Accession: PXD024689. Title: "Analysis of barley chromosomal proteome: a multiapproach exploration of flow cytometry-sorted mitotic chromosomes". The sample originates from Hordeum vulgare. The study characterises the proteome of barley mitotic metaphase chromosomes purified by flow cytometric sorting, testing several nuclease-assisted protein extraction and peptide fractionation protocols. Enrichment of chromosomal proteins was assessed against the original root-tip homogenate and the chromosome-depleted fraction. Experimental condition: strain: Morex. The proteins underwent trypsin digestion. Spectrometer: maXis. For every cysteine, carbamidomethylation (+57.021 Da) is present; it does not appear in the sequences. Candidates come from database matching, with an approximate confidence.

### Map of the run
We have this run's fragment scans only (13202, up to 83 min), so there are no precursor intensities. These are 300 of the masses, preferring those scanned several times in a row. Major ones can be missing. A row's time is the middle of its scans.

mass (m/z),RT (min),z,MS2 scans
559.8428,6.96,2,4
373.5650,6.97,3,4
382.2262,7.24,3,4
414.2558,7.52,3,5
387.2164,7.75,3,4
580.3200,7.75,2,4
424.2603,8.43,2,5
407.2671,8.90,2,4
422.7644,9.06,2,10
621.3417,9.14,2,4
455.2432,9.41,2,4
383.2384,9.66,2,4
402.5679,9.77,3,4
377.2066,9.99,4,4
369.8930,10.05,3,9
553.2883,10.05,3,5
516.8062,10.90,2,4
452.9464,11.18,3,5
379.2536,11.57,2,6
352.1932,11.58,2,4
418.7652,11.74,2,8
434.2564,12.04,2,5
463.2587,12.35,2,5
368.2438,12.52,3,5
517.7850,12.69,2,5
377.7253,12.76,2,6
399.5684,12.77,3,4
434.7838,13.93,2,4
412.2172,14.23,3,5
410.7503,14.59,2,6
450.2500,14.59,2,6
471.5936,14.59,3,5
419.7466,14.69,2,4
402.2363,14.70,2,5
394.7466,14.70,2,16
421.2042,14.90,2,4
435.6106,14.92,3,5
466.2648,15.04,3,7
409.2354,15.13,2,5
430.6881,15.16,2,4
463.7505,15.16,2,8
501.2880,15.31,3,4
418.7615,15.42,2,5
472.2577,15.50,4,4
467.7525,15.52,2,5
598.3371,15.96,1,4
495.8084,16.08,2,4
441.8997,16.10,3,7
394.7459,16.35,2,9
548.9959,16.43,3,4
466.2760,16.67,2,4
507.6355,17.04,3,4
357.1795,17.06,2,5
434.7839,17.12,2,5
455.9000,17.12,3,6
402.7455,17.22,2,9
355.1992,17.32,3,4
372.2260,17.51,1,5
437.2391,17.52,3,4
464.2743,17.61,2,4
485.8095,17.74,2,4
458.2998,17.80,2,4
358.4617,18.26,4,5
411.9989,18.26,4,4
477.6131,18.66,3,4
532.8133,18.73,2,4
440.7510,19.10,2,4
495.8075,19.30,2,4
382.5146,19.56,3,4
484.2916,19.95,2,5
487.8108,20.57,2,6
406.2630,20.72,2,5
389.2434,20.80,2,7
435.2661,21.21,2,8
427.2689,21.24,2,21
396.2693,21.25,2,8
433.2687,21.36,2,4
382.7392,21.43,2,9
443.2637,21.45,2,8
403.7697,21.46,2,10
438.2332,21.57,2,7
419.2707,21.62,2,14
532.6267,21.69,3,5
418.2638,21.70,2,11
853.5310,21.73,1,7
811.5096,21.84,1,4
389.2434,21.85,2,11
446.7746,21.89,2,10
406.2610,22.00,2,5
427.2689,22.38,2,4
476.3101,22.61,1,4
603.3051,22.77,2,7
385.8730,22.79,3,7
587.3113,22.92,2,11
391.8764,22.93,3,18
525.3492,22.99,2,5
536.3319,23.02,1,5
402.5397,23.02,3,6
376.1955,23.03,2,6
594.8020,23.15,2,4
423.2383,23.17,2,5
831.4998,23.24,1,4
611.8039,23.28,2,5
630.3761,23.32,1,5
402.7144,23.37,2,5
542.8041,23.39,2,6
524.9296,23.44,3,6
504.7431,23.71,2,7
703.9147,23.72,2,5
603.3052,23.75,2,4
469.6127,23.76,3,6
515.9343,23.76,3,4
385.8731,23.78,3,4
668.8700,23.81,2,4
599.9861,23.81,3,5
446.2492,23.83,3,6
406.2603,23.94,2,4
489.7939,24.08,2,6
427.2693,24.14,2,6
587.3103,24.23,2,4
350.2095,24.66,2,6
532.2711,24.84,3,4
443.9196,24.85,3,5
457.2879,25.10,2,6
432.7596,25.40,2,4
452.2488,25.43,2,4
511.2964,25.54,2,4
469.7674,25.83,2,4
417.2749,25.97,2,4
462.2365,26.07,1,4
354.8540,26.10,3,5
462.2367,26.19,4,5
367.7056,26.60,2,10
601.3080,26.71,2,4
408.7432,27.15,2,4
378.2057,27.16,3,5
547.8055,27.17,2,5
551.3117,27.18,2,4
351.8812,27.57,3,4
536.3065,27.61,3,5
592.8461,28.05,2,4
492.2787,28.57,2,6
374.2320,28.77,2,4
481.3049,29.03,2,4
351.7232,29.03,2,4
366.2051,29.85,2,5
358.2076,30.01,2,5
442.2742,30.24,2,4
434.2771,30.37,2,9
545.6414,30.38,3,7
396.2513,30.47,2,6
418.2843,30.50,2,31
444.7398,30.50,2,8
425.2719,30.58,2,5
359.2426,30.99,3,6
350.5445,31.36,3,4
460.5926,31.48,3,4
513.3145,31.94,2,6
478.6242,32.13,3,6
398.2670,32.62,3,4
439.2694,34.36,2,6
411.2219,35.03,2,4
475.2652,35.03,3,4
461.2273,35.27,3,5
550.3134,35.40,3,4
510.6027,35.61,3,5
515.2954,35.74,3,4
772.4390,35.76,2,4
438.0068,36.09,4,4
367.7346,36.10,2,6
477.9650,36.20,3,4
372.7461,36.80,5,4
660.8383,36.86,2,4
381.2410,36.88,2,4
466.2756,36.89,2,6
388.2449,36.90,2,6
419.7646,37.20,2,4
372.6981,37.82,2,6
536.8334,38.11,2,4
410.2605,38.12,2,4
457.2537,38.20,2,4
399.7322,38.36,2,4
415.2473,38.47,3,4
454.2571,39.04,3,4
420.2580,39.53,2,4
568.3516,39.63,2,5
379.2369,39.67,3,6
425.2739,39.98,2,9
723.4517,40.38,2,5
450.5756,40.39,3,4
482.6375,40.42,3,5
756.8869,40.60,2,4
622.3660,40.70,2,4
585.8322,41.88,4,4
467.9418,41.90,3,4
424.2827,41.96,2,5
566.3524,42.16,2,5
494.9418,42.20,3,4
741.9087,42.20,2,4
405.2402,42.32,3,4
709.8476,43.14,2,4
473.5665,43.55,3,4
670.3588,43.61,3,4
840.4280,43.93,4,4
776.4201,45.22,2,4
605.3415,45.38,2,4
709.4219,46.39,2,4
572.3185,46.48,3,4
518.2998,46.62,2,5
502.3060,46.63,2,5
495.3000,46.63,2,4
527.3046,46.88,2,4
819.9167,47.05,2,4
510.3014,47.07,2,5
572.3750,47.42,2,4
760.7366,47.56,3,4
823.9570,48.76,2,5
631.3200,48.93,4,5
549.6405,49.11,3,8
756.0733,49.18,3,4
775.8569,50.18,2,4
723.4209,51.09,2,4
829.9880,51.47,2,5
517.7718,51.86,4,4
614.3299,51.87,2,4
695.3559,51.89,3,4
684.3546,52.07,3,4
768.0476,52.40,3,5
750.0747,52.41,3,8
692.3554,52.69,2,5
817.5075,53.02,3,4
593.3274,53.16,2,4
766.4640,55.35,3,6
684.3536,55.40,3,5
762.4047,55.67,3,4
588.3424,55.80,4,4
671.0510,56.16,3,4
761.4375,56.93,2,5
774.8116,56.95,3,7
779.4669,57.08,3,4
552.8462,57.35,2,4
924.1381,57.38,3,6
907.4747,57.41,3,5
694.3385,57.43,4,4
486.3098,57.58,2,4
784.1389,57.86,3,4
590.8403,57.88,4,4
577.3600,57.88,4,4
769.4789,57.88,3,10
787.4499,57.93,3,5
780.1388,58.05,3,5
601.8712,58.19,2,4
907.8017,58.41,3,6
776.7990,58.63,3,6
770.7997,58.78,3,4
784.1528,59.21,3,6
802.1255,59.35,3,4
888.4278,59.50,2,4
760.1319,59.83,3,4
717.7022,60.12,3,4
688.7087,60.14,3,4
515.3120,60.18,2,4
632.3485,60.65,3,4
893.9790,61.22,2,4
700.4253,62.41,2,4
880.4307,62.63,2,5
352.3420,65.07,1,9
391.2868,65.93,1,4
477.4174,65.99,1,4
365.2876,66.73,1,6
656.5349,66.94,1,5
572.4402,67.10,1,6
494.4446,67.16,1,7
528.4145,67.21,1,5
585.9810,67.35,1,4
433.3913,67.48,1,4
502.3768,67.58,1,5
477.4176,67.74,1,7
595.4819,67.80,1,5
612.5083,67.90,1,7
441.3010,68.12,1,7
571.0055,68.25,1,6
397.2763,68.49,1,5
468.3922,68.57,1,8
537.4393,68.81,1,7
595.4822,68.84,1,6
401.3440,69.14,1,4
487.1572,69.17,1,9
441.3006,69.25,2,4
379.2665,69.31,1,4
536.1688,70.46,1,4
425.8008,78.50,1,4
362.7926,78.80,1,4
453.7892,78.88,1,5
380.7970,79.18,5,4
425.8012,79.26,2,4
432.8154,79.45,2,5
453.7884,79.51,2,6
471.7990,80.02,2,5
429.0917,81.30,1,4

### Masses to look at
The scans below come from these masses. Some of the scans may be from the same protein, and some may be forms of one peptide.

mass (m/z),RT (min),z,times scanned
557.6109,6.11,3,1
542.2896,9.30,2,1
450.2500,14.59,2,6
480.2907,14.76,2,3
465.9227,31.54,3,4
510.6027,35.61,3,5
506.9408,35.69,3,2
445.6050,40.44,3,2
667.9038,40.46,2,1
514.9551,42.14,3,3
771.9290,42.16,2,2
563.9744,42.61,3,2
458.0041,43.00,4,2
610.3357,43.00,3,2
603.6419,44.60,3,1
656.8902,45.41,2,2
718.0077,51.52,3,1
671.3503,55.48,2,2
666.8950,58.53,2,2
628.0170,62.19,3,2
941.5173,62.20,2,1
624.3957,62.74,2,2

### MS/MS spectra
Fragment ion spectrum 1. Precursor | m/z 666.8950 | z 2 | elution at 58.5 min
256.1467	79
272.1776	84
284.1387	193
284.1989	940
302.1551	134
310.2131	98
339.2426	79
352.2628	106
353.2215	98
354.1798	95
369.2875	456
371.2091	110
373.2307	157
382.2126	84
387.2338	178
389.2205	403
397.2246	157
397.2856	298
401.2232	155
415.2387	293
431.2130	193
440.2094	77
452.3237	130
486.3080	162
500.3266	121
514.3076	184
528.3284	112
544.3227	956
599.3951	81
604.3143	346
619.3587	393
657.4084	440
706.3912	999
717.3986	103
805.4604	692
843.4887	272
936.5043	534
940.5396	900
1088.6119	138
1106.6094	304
Fragment annotation: 619.3587 [y5], 706.3912 [y6 +S], 805.4604 [y7 +V], 936.5043 [y8 +M], 1106.6094 [y10 +GL], 284.1989 [b3 +LLG], 397.2856 [b4 +L], 528.3284 [b5 +M], 1088.6119 [y10-H2O], 940.5396 [b9-H2O], 369.2875 [a4], 500.3266 [a5], 302.1551 [internal-GLM], 401.2232 [internal-GLMV], 415.2387 [internal-LGLM]
ID: LLGLMVSPFVTR
Certainty: 0.99
Alternatives: none close
Protein: glutathione transferase (LOC123412753, A0A8I7BJY4)

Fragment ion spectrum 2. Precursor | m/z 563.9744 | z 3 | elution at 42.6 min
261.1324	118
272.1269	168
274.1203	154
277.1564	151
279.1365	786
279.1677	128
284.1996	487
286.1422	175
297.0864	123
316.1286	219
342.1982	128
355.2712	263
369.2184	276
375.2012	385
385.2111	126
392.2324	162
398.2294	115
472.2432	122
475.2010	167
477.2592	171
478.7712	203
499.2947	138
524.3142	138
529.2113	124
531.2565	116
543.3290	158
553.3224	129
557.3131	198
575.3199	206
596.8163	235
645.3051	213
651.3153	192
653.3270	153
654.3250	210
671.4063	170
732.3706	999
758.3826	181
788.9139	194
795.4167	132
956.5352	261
Fragment annotation: 375.2012 [y3 +EAR], 651.3153 [y5 +FE], 596.8163 [y10^2], 654.3250 [y11^2 +D], 732.3706 [y13^2 +GV], 788.9139 [y14^2 +I], 284.1996 [b3 +IIG], 272.1269 [internal-GVD], 385.2111 [internal-IGVD]
ID: IIGVDLNASRFEEAR
Certainty: 0.99
Alternatives: none close
Protein: Alcohol dehydrogenase 1 (Adh1, Q94L27)

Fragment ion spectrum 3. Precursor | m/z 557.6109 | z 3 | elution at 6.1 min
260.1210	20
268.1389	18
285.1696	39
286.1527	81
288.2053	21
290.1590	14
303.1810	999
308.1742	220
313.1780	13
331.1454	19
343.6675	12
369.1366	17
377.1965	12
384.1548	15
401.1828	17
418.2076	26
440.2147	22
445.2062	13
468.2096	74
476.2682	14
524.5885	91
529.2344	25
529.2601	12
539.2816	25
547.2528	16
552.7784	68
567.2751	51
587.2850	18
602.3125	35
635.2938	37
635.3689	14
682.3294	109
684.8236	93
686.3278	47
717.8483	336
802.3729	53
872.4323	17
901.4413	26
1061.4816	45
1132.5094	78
Fragment annotation: 303.1810 [y2 +QR], 418.2076 [y3 +D], 547.2528 [y4 +E], 552.7784 [y10^2], 602.3125 [y11^2 +V], 682.3294 [y12^2 +C], 717.8483 [y13^2 +A], 524.5885 [y14^3 +H], 308.1742 [b3 +VHA], 468.2096 [b4 +C], 567.2751 [b5 +V], 684.8236 [b13^2], 285.1696 [y2-H2O], 286.1527 [y2-NH3], 401.1828 [y3-NH3], 686.3278 [y5-NH3], 343.6675 [y5-NH3^2], 872.4323 [y7-NH3], 440.2147 [a4], 539.2816 [a5], 331.1454 [internal-ACV], 369.1366 [internal-HAC]
ID: VHACVGGTSVREDQR
Certainty: 0.99
Alternatives: none close
Protein: RNA helicase (A0A8I6YFU0)

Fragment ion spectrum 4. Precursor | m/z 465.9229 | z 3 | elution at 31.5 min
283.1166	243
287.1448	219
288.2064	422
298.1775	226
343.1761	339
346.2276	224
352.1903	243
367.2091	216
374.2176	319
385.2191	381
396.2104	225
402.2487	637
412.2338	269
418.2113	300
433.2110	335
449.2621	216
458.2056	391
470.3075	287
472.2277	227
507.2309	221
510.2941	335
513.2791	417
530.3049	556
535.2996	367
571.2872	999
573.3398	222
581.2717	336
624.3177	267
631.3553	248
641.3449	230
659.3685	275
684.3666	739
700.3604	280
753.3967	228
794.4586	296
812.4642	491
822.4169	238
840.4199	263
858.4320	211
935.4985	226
Fragment annotation: nothing assigned
ID: no confident match

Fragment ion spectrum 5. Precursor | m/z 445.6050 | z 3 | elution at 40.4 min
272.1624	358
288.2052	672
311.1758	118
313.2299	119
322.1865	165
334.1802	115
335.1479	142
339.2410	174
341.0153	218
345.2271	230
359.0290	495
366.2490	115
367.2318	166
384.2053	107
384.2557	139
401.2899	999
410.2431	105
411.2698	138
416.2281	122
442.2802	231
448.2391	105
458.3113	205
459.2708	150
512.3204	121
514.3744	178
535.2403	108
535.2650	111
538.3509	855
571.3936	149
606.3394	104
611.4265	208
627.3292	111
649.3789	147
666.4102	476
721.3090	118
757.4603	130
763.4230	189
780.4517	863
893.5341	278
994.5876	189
Fragment annotation: 288.2052 [y2 +LR], 401.2899 [y3 +L], 538.3509 [y4 +H], 666.4102 [y5 +Q], 780.4517 [y6 +N], 893.5341 [y7 +L], 994.5876 [y8 +T], 649.3789 [y5-NH3], 763.4230 [y6-NH3], 272.1624 [internal-GLT]
ID: AVGLTLNQHLLR
Certainty: 0.99
Alternatives: none close
Protein: Protein RRP5 homolog (LOC123410099, A0A8I6WQZ6)

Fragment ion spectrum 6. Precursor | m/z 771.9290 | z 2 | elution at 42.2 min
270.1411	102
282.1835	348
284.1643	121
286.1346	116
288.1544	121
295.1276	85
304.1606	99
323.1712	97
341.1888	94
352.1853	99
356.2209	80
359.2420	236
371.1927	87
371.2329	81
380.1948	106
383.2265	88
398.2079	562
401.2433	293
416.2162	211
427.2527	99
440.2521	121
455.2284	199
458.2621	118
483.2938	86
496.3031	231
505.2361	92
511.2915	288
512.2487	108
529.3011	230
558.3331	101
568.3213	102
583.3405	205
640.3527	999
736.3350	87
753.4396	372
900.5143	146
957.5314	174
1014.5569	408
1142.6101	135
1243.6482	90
Fragment annotation: 359.2420 [y3 +IAR], 496.3031 [y4 +H], 583.3405 [y5 +S], 640.3527 [y6 +G], 753.4396 [y7 +I], 900.5143 [y8 +F], 957.5314 [y9 +G], 1014.5569 [y10 +G], 1142.6101 [y12 +GA], 1243.6482 [y13 +T], 401.2433 [b4], 458.2621 [b5 +G], 529.3011 [b6 +A], 282.1835 [b3-H2O], 383.2265 [b4-H2O], 440.2521 [b5-H2O], 511.2915 [b6-H2O], 568.3213 [b7-H2O], 288.1544 [internal-SVT]
ID: ISVTGAGGFIGSHIAR
Certainty: 0.99
Alternatives: none close
Protein: NAD-dependent epimerase/dehydratase domain-containing protein (LOC123450602, M0W5U3)

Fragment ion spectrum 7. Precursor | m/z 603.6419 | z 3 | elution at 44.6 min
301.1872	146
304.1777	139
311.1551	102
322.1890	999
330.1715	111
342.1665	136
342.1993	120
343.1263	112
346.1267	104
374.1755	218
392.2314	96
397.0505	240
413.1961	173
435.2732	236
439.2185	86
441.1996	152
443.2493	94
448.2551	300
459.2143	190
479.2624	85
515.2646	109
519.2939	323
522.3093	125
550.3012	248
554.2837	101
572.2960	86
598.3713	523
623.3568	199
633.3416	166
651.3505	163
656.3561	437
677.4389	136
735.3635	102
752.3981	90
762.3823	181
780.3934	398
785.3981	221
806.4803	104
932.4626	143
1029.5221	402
Fragment annotation: 301.1872 [y3 +GPK], 448.2551 [y4 +F], 519.2939 [y5 +A], 656.3561 [y6 +H], 785.3981 [y7 +E], 932.4626 [y8 +F], 1029.5221 [y9 +P], 515.2646 [y9^2], 322.1890 [b3 +AHL], 435.2732 [b4 +L], 550.3012 [b5 +D], 651.3505 [b6 +T], 780.3934 [b7 +E], 735.3635 [y13-H2O^2], 304.1777 [b3-H2O], 633.3416 [b6-H2O], 762.3823 [b7-H2O], 522.3093 [a5], 623.3568 [a6], 752.3981 [a7], 346.1267 [internal-DTE], 374.1755 [internal-EPF], 413.1961 [internal-HAFG], 443.2493 [internal-LLDT], 459.2143 [internal-LDTE], 479.2624 [internal-HLLD]
ID: AHLLDTEPFEHAFGPK
Certainty: 0.99
Alternatives: none close
Protein: Nuclear/nucleolar GTPase 2 (LOC123448675, A0A8I6XJS7)

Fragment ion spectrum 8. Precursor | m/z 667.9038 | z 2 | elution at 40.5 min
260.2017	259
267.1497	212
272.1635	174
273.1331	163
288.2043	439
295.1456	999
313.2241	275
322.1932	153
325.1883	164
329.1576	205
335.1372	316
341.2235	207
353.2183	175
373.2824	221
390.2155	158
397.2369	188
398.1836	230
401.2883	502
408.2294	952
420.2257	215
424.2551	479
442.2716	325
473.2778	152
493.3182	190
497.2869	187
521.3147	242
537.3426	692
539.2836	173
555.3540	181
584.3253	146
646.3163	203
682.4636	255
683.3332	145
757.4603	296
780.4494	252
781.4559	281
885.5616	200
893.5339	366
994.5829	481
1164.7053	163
The same neutral mass as scan 5, at another charge and at about the same time. Recurring here: that scan's y2, y3, y6, y7 and y8.
Fragment annotation: 288.2043 [y2 +LR], 401.2883 [y3 +L], 780.4494 [y6 +NQH], 893.5339 [y7 +L], 994.5829 [y8 +T], 341.2235 [b4], 442.2716 [b5 +T], 555.3540 [b6 +L], 521.3147 [y4-NH3], 424.2551 [b5-H2O], 537.3426 [b6-H2O], 313.2241 [a4], 272.1635 [internal-GLT]
ID: AVGLTLNQHLLR
Certainty: 0.99
Alternatives: none close
Protein: Protein RRP5 homolog (LOC123410099, A0A8I6WQZ6)

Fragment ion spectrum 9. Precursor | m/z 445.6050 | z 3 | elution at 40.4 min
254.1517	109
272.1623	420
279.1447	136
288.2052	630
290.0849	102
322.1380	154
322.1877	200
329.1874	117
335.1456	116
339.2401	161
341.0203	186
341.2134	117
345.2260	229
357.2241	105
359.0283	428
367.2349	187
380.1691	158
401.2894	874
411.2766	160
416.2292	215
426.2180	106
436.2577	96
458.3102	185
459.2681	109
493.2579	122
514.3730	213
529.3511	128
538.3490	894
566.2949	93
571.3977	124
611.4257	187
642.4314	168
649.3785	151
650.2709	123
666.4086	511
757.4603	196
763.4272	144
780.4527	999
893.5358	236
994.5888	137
The same precursor as scan 5 and at about the same time. Recurring here: that scan's y2, y3, y4, y5, y6, y7 and y8.
Fragment annotation: 288.2052 [y2 +LR], 401.2894 [y3 +L], 538.3490 [y4 +H], 666.4086 [y5 +Q], 780.4527 [y6 +N], 893.5358 [y7 +L], 994.5888 [y8 +T], 649.3785 [y5-NH3], 763.4272 [y6-NH3], 254.1517 [internal-GLT-H2O], 272.1623 [internal-GLT], 380.1691 [internal-NQH], 493.2579 [internal-LNQH]
ID: AVGLTLNQHLLR
Certainty: 0.99
Alternatives: none close
Protein: Protein RRP5 homolog (LOC123410099, A0A8I6WQZ6)

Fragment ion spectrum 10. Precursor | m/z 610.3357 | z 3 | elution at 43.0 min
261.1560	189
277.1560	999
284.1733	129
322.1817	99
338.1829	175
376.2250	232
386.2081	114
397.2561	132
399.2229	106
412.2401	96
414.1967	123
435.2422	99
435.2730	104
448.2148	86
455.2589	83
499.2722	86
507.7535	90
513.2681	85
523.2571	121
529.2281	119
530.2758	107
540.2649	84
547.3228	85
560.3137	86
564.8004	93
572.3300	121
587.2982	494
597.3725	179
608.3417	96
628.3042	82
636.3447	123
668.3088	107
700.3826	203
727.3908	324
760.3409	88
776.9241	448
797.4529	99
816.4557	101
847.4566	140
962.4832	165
Fragment annotation: 284.1733 [y2 +HK], 397.2561 [y3 +L], 597.3725 [y5 +SI], 797.4529 [y7 +AE], 727.3908 [y14^2], 776.9241 [y15^2 +V], 277.1560 [b2 +LY], 376.2250 [b3 +V]
ID: LYVGAGEVDKAESILHK
Certainty: 0.90
Alternatives: none close
Protein: PROP1-like PPR domain-containing protein (LOC123443558, A0A8I6WRE0)

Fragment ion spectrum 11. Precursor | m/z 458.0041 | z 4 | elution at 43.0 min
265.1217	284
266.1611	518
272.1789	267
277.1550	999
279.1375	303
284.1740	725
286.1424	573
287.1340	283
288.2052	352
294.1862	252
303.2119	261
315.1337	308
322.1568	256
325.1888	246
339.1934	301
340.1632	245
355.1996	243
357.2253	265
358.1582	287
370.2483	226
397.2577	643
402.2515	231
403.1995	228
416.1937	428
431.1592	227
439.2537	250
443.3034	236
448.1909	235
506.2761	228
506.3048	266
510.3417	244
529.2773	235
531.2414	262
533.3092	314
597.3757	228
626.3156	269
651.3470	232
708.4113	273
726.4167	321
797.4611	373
The same neutral mass as scan 10, at another charge and at about the same time. The peaks in common include that scan's b2, y2, y3, y5 and y7.
Fragment annotation: 284.1740 [y2 +HK], 397.2577 [y3 +L], 510.3417 [y4 +I], 597.3757 [y5 +S], 726.4167 [y6 +E], 797.4611 [y7 +A], 277.1550 [b2 +LY], 266.1611 [y2-H2O], 708.4113 [y6-H2O], 355.1996 [y6-NH3^2], 286.1424 [internal-GEV], 315.1337 [internal-GAGE]
ID: LYVGAGEVDKAESILHK
Certainty: 0.90
Alternatives: none close
Protein: PROP1-like PPR domain-containing protein (LOC123443558, A0A8I6WRE0)

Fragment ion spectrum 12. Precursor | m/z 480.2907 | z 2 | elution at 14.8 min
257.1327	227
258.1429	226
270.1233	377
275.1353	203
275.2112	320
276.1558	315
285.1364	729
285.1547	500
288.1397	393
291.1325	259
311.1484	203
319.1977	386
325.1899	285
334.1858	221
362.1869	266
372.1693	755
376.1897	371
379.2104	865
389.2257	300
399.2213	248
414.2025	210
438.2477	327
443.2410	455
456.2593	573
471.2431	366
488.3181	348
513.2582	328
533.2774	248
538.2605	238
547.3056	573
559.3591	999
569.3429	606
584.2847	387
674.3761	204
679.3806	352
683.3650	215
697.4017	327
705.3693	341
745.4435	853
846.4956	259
Fragment annotation: 275.2112 [y2 +KK], 488.3181 [y4 +NV], 559.3591 [y5 +A], 745.4435 [y6 +W], 846.4956 [y7 +T]
ID: LTWANVKK
Certainty: 0.90
Alternatives: none close
Protein: Fiber protein Fb15 (LOC123401703, M0YQD9)

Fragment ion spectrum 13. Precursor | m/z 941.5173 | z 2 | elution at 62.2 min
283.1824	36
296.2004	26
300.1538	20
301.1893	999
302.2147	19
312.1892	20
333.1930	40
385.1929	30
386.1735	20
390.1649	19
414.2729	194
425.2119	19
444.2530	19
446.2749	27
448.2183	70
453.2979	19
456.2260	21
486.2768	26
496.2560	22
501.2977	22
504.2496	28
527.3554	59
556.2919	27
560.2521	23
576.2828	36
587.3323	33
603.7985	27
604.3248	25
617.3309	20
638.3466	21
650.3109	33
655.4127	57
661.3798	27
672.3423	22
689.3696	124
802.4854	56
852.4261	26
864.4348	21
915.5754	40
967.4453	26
Fragment annotation: 301.1893 [y3 +PGK], 414.2729 [y4 +L], 527.3554 [y5 +L], 655.4127 [y6 +Q], 802.4854 [y7 +F], 915.5754 [y8 +I], 333.1930 [b3 +GFK], 448.2183 [b4 +D], 576.2828 [b5 +Q], 689.3696 [b6 +I], 852.4261 [b7 +Y], 967.4453 [b8 +D], 672.3423 [b6-NH3], 504.2496 [internal-DIFQ]
ID: GFKDQIYDIFQLLPGK
Certainty: 0.99
Alternatives: none close
Protein: RNA helicase (A0A8I6YFU0)

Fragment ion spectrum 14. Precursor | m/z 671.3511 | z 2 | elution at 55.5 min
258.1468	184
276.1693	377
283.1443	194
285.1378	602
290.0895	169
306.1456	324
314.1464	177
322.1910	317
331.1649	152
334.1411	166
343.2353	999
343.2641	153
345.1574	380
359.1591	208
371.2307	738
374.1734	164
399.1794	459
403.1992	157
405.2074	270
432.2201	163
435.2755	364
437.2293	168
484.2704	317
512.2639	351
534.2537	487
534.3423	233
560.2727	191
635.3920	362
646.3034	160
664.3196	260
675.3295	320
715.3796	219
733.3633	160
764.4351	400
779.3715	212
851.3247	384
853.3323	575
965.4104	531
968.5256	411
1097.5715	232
Fragment annotation: 322.1910 [y2 +FR], 435.2755 [y3 +I], 534.3423 [y4 +V], 635.3920 [y5 +T], 764.4351 [y6 +E], 968.5256 [y8 +GF], 1097.5715 [y9 +E], 374.1734 [b3 +LME]
ID: LMEGFETVIFR
Certainty: 0.99
Alternatives: none close
Protein: Predicted protein (LOC123445657, F2E542)

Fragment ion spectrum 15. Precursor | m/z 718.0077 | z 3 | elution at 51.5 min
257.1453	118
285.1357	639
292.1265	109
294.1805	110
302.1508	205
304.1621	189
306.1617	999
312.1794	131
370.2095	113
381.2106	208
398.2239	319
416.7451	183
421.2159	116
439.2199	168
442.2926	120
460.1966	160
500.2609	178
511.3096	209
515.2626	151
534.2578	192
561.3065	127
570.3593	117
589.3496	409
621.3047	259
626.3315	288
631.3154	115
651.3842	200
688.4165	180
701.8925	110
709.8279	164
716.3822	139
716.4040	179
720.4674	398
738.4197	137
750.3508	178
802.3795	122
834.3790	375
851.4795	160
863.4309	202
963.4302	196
Fragment annotation: 306.1617 [y2 +MR], 621.3047 [y5 +SLD], 750.3508 [y6 +E], 863.4309 [y7 +L], 285.1357 [b2 +HF], 398.2239 [b3 +I], 511.3096 [b4 +L], 626.3315 [b5 +D], 302.1508 [y5-H2O^2], 257.1453 [a2]
ID: HFILDECDKMLESLDMR
Certainty: 0.99
Alternatives: none close
Protein: RNA helicase (LOC123452774, A0A8I6WVZ1)

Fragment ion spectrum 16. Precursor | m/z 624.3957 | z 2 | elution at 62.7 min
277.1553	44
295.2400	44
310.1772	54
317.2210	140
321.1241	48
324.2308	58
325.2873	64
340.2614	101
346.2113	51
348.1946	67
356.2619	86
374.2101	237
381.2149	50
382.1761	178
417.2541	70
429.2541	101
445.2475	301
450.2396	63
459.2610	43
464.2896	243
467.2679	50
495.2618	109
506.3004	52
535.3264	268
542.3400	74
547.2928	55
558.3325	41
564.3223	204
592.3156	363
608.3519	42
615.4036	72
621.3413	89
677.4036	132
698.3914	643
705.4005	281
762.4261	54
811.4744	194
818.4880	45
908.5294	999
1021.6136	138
Fragment annotation: 317.2210 [y3 +LGK], 464.2896 [y4 +F], 535.3264 [y5 +A], 698.3914 [y6 +Y], 811.4744 [y7 +L], 908.5294 [y8 +P], 1021.6136 [y9 +L], 340.2614 [b3 +ILL], 277.1553 [internal-LY], 324.2308 [internal-LLP], 348.1946 [internal-LYA], 374.2101 [internal-PLY], 382.1761 [internal-YAF], 445.2475 [internal-PLYA], 495.2618 [internal-LYAF], 592.3156 [internal-PLYAF], 705.4005 [internal-PLYAFL]
ID: ILLPLYAFLGK
Certainty: 0.99
Alternatives: none close
Protein: PROP1-like PPR domain-containing protein (LOC123443558, A0A8I6WRE0)

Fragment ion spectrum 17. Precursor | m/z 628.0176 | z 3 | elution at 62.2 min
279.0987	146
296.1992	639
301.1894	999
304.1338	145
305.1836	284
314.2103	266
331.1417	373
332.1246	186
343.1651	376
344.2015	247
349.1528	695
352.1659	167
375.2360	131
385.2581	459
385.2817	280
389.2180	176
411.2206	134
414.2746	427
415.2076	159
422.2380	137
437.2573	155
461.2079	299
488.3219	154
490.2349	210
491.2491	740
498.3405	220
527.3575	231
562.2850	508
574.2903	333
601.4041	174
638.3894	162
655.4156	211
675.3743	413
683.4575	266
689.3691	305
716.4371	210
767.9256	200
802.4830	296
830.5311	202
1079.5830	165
Same neutral mass as scan 13, in a different charge state and at about the same time. Shared peaks include scan 13's b6, y3, y4, y5, y6 and y7.
Fragment annotation: 301.1894 [y3 +PGK], 414.2746 [y4 +L], 527.3575 [y5 +L], 655.4156 [y6 +Q], 802.4830 [y7 +F], 689.3691 [b6], 638.3894 [y6-NH3], 389.2180 [internal-IFQ]
ID: GFKDQIYDIFQLLPGK
Certainty: 0.90
Alternatives: none close
Protein: RNA helicase (A0A8I6YFU0)

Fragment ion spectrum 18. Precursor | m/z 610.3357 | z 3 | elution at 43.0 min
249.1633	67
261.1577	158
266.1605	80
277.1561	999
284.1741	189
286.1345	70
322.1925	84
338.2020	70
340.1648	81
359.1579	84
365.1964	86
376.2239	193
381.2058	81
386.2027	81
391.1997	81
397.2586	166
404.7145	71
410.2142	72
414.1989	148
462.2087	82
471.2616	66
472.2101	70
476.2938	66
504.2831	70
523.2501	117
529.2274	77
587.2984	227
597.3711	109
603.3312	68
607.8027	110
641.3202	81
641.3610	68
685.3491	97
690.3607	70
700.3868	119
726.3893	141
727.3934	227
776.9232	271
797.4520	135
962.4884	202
The same precursor as scan 10 and at about the same time. Shared peaks include that scan's b2, b3, y2, y3, y5, y7, y14^2 and y15^2.
Fragment annotation: 284.1741 [y2 +HK], 397.2586 [y3 +L], 597.3711 [y5 +SI], 797.4520 [y7 +AE], 727.3934 [y14^2], 776.9232 [y15^2 +V], 277.1561 [b2 +LY], 376.2239 [b3 +V], 504.2831 [b5 +GA], 266.1605 [y2-H2O], 690.3607 [y13-NH3^2], 607.8027 [b12-H2O^2], 249.1633 [a2], 391.1997 [internal-YVGA]
ID: LYVGAGEVDKAESILHK
Certainty: 0.90
Alternatives: none close
Protein: PROP1-like PPR domain-containing protein (LOC123443558, A0A8I6WRE0)

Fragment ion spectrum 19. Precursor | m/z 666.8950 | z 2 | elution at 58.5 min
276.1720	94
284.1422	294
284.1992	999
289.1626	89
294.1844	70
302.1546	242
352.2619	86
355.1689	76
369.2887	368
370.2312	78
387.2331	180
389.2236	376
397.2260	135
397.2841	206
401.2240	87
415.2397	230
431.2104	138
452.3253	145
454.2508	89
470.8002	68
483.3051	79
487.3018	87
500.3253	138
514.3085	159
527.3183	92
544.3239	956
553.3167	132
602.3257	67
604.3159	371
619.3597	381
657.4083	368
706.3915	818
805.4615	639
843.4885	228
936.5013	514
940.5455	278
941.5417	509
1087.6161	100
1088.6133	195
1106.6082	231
The same precursor as scan 1 and at about the same time. Shared peaks include that scan's b3, b4, y5, y6, y7, y8 and y10.
Fragment annotation: 619.3597 [y5], 706.3915 [y6 +S], 805.4615 [y7 +V], 936.5013 [y8 +M], 1106.6082 [y10 +GL], 284.1992 [b3 +LLG], 397.2841 [b4 +L], 940.5455 [b9-H2O], 369.2887 [a4], 302.1546 [internal-GLM], 401.2240 [internal-GLMV], 415.2397 [internal-LGLM]
ID: LLGLMVSPFVTR
Certainty: 0.99
Alternatives: none close
Protein: glutathione transferase (LOC123412753, A0A8I7BJY4)

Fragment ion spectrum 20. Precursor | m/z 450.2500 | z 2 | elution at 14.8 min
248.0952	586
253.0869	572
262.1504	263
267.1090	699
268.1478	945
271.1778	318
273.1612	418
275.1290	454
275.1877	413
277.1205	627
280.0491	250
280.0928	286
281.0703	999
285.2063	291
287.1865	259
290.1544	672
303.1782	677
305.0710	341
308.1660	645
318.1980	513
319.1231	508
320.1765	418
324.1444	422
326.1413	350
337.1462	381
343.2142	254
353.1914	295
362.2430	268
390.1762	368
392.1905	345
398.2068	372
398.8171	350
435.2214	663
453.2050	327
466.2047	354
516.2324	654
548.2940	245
Fragment annotation: nothing assigned
ID: none found

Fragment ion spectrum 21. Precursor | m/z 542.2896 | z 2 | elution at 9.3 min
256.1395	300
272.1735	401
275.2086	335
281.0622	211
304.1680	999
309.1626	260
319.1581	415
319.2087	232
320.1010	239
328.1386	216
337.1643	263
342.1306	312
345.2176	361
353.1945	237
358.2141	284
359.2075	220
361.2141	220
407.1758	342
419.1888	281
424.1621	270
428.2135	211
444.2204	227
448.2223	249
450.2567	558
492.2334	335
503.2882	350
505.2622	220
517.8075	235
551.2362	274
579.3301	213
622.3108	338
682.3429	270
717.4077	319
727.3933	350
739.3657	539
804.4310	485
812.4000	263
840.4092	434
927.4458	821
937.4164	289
Fragment annotation: 345.2176 [y3 +TPK], 503.2882 [y5 +TG], 682.3429 [b6], 739.3657 [b7 +G], 840.4092 [b8 +T]
ID: HVMNVTGTPK
Certainty: 0.45
Alternatives: none close
Protein: glucan endo-1,3-beta-D-glucosidase (LOC123449284, A0A8I6XH45), if the peptide is right

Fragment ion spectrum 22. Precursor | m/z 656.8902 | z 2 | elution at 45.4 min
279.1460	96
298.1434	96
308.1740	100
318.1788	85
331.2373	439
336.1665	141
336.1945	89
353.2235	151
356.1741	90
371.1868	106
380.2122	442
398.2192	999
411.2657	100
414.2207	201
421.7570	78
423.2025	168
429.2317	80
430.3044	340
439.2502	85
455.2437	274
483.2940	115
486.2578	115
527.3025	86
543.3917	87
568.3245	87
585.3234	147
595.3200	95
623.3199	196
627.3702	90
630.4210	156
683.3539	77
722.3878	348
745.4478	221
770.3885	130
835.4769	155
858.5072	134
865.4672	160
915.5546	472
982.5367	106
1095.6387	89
Fragment annotation: 331.2373 [y3 +IAK], 430.3044 [y4 +V], 543.3917 [y5 +L], 630.4210 [y6 +S], 745.4478 [y7 +D], 915.5546 [y9 +GI], 398.2192 [b3 +FLH], 455.2437 [b4 +G], 568.3245 [b5 +I], 683.3539 [b6 +D], 770.3885 [b7 +S], 982.5367 [b9 +LV], 1095.6387 [b10 +I], 380.2122 [b3-H2O], 865.4672 [b8-H2O], 308.1740 [internal-LHG], 423.2025 [internal-HGID]
ID: FLHGIDSLVIAK
Certainty: 0.99
Alternatives: none close
Protein: Protein disulfide isomerase-like 1-4 (F2E1T7)

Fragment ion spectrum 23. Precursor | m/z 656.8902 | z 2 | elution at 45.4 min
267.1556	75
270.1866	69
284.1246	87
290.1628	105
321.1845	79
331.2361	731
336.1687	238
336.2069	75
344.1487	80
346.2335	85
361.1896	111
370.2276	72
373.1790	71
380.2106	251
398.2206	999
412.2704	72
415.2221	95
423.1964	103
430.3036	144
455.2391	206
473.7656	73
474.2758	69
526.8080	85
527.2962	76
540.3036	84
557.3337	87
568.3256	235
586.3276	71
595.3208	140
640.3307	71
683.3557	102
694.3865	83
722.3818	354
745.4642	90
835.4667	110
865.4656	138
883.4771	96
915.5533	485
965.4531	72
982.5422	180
The same precursor as scan 22 and at about the same time. The peaks in common include that scan's b3, b4, b5, b6, b9, y3, y4 and y9.
Fragment annotation: 331.2361 [y3 +IAK], 430.3036 [y4 +V], 915.5533 [y9], 526.8080 [y10^2 +H], 398.2206 [b3 +FLH], 455.2391 [b4 +G], 568.3256 [b5 +I], 683.3557 [b6 +D], 883.4771 [b8 +SL], 982.5422 [b9 +V], 380.2106 [b3-H2O], 865.4656 [b8-H2O], 370.2276 [a3], 415.2221 [internal-DSLV]
ID: FLHGIDSLVIAK
Certainty: 0.99
Alternatives: none close
Protein: Protein disulfide isomerase-like 1-4 (F2E1T7)

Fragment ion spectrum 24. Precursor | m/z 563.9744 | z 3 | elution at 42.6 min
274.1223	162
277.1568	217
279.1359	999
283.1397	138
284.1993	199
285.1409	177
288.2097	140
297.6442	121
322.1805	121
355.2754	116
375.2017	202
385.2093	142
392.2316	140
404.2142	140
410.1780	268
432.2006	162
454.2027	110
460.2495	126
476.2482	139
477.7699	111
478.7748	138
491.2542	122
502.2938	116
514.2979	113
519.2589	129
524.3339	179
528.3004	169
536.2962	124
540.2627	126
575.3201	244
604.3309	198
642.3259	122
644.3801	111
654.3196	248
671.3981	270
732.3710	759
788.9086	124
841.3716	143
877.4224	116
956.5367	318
The same precursor as scan 2 and at about the same time. Shared peaks include that scan's b3, y3, y11^2, y13^2 and y14^2.
Fragment annotation: 375.2017 [y3 +EAR], 404.2142 [y6^2 +RFE], 540.2627 [y9^2 +NAS], 654.3196 [y11^2 +DL], 732.3710 [y13^2 +GV], 788.9086 [y14^2 +I], 284.1993 [b3 +IIG], 877.4224 [y7-NH3], 385.2093 [internal-IGVD]
ID: IIGVDLNASRFEEAR
Certainty: 0.99
Alternatives: none close
Protein: Alcohol dehydrogenase 1 (Adh1, Q94L27)

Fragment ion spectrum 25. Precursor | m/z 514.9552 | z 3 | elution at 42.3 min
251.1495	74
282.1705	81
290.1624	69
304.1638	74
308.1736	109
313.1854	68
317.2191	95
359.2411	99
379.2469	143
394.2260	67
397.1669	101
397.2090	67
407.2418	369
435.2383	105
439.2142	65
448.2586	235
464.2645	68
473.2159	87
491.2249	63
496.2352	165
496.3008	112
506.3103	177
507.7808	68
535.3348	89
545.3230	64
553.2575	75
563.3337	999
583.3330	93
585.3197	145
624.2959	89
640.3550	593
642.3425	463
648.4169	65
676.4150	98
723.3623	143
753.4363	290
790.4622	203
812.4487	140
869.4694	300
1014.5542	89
Same neutral mass as scan 6, in a different charge state and at about the same time. Shared peaks include scan 6's y3, y4, y5, y6, y7 and y10.
Fragment annotation: 359.2411 [y3 +IAR], 496.3008 [y4 +H], 583.3330 [y5 +S], 640.3550 [y6 +G], 753.4363 [y7 +I], 1014.5542 [y10 +GGF], 507.7808 [y10^2]
ID: ISVTGAGGFIGSHIAR
Certainty: 0.90
Alternatives: none close
Protein: NAD-dependent epimerase/dehydratase domain-containing protein (LOC123450602, M0W5U3)

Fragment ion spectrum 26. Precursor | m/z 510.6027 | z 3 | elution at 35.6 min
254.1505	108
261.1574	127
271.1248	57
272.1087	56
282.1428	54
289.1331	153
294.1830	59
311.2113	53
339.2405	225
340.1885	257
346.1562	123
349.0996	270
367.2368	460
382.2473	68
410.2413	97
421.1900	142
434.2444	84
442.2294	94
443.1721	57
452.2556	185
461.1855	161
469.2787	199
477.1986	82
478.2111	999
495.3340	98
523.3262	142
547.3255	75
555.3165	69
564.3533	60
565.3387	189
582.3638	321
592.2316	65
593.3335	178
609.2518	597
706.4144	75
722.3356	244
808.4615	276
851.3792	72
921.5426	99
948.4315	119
Fragment annotation: nothing assigned
ID: not identified

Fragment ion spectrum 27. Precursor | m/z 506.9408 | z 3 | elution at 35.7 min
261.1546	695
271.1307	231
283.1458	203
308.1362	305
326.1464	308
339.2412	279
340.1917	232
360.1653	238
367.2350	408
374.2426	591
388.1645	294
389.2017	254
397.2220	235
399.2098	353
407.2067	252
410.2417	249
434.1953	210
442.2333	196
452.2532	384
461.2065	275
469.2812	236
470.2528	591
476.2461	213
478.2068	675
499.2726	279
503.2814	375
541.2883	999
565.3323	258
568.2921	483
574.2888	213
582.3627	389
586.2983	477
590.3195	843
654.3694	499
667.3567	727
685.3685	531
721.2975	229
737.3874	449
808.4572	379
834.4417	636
Fragment annotation: 374.2426 [y3 +INK], 503.2814 [y4 +E], 590.3195 [y5 +S], 737.3874 [y6 +F], 834.4417 [y7 +P], 261.1546 [b2 +FI], 499.2726 [b4 +TH], 586.2983 [b5 +S], 685.3685 [b6 +V], 568.2921 [b5-H2O], 667.3567 [b6-H2O], 308.1362 [internal-THS-H2O], 326.1464 [internal-THS], 461.2065 [internal-PFSE], 574.2888 [internal-PFSEI]
ID: FITHSVPFSEINK
Certainty: 0.99
Alternatives: none close
Protein: Alcohol dehydrogenase 1 (Adh1, Q94L27)

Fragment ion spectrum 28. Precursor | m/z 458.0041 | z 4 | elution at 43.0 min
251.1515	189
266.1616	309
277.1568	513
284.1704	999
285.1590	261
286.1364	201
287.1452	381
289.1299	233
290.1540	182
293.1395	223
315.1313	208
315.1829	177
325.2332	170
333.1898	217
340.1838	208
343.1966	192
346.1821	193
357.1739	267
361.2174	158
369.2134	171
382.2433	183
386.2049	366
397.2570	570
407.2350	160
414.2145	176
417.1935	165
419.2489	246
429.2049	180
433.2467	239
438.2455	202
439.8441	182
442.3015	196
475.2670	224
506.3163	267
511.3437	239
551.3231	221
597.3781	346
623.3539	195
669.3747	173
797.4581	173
Same precursor as scan 11 and at about the same time. Recurring here: that scan's b2, y2, y3, y5 and y7.
Fragment annotation: 284.1704 [y2 +HK], 397.2570 [y3 +L], 597.3781 [y5 +SI], 797.4581 [y7 +AE], 277.1568 [b2 +LY], 433.2467 [b4 +VG], 266.1616 [y2-H2O], 285.1590 [internal-VGAG], 315.1313 [internal-GAGE]
ID: LYVGAGEVDKAESILHK
Certainty: 0.90
Alternatives: none close
Protein: PROP1-like PPR domain-containing protein (LOC123443558, A0A8I6WRE0)

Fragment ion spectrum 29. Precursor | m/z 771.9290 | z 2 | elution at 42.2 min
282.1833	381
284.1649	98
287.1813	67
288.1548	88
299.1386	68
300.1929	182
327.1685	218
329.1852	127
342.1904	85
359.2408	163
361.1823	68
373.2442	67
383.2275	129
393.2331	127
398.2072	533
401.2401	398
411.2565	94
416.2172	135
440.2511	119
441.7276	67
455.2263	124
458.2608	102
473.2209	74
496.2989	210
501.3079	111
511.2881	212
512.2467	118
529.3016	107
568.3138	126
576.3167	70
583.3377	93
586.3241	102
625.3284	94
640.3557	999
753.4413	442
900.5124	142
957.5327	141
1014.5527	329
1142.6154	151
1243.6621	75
Same precursor as scan 6 and at about the same time. Recurring here: scan 6's y5, y6, y7, y8, y9, y10, y12 and y13.
Fragment annotation: 359.2408 [y3 +IAR], 496.2989 [y4 +H], 583.3377 [y5 +S], 640.3557 [y6 +G], 753.4413 [y7 +I], 900.5124 [y8 +F], 957.5327 [y9 +G], 1014.5527 [y10 +G], 1142.6154 [y12 +GA], 1243.6621 [y13 +T], 300.1929 [b3 +ISV], 401.2401 [b4 +T], 458.2608 [b5 +G], 529.3016 [b6 +A], 586.3241 [b7 +G], 282.1833 [b3-H2O], 383.2275 [b4-H2O], 440.2511 [b5-H2O], 511.2881 [b6-H2O], 568.3138 [b7-H2O], 625.3284 [b8-H2O], 373.2442 [a4], 501.3079 [a6], 288.1548 [internal-SVT], 329.1852 [internal-VTGA]
ID: ISVTGAGGFIGSHIAR
Certainty: 0.99
Alternatives: none close
Protein: NAD-dependent epimerase/dehydratase domain-containing protein (LOC123450602, M0W5U3)

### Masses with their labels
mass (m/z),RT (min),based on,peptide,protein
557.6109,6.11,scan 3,VHACVGGTSVREDQR,RNA helicase (A0A8I6YFU0)
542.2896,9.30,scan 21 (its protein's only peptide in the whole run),HVMNVTGTPK (only a guess),"glucan endo-1,3-beta-D-glucosidase (A0A8I6XH45), if the peptide is right (rests on one peptide)"
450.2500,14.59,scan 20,unknown,-
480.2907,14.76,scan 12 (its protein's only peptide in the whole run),LTWANVKK,Fiber protein Fb15 (M0YQD9) (rests on one peptide)
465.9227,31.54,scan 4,unknown,-
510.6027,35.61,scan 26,unknown,-
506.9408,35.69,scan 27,FITHSVPFSEINK,Adh1
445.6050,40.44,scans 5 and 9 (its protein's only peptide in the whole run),AVGLTLNQHLLR,Protein RRP5 homolog (A0A8I6WQZ6) (rests on one peptide)
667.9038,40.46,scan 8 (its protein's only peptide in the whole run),AVGLTLNQHLLR,Protein RRP5 homolog (A0A8I6WQZ6) (rests on one peptide)
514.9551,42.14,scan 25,ISVTGAGGFIGSHIAR,NAD-dependent epimerase/dehydratase domain-containing protein (M0W5U3)
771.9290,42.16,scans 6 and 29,ISVTGAGGFIGSHIAR,NAD-dependent epimerase/dehydratase domain-containing protein (M0W5U3)
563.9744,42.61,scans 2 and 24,IIGVDLNASRFEEAR,Adh1
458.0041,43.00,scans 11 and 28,LYVGAGEVDKAESILHK,PROP1-like PPR domain-containing protein (A0A8I6WRE0)
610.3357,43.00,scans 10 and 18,LYVGAGEVDKAESILHK,PROP1-like PPR domain-containing protein (A0A8I6WRE0)
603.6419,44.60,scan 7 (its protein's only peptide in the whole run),AHLLDTEPFEHAFGPK,Nuclear/nucleolar GTPase 2 (A0A8I6XJS7) (rests on one peptide)
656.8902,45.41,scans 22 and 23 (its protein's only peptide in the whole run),FLHGIDSLVIAK,Protein disulfide isomerase-like 1-4 (F2E1T7) (rests on one peptide)
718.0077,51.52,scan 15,HFILDECDKMLESLDMR,RNA helicase (A0A8I6WVZ1)
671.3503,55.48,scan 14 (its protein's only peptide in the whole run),LMEGFETVIFR,Predicted protein (F2E542) (rests on one peptide)
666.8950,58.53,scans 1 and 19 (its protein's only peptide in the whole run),LLGLMVSPFVTR,glutathione transferase (A0A8I7BJY4) (rests on one peptide)
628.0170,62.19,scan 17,GFKDQIYDIFQLLPGK,RNA helicase (A0A8I6YFU0)
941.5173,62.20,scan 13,GFKDQIYDIFQLLPGK,RNA helicase (A0A8I6YFU0)
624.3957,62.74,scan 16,ILLPLYAFLGK,PROP1-like PPR domain-containing protein (A0A8I6WRE0)

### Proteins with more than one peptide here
- Scans 2, 24 and 27: 2 peptides of Alcohol dehydrogenase 1 (Adh1, Q94L27). These scans cover residues 222-236 and 348-360 of its 379 residues.
- Scans 3, 13 and 17: 2 peptides of RNA helicase (A0A8I6YFU0). These scans cover residues 203-217 and 262-277 of its 477 residues.
- Scans 10, 11, 16, 18 and 28: 2 peptides of PROP1-like PPR domain-containing protein (LOC123443558, A0A8I6WRE0). These scans cover residues 389-399 and 495-511 of its 612 residues.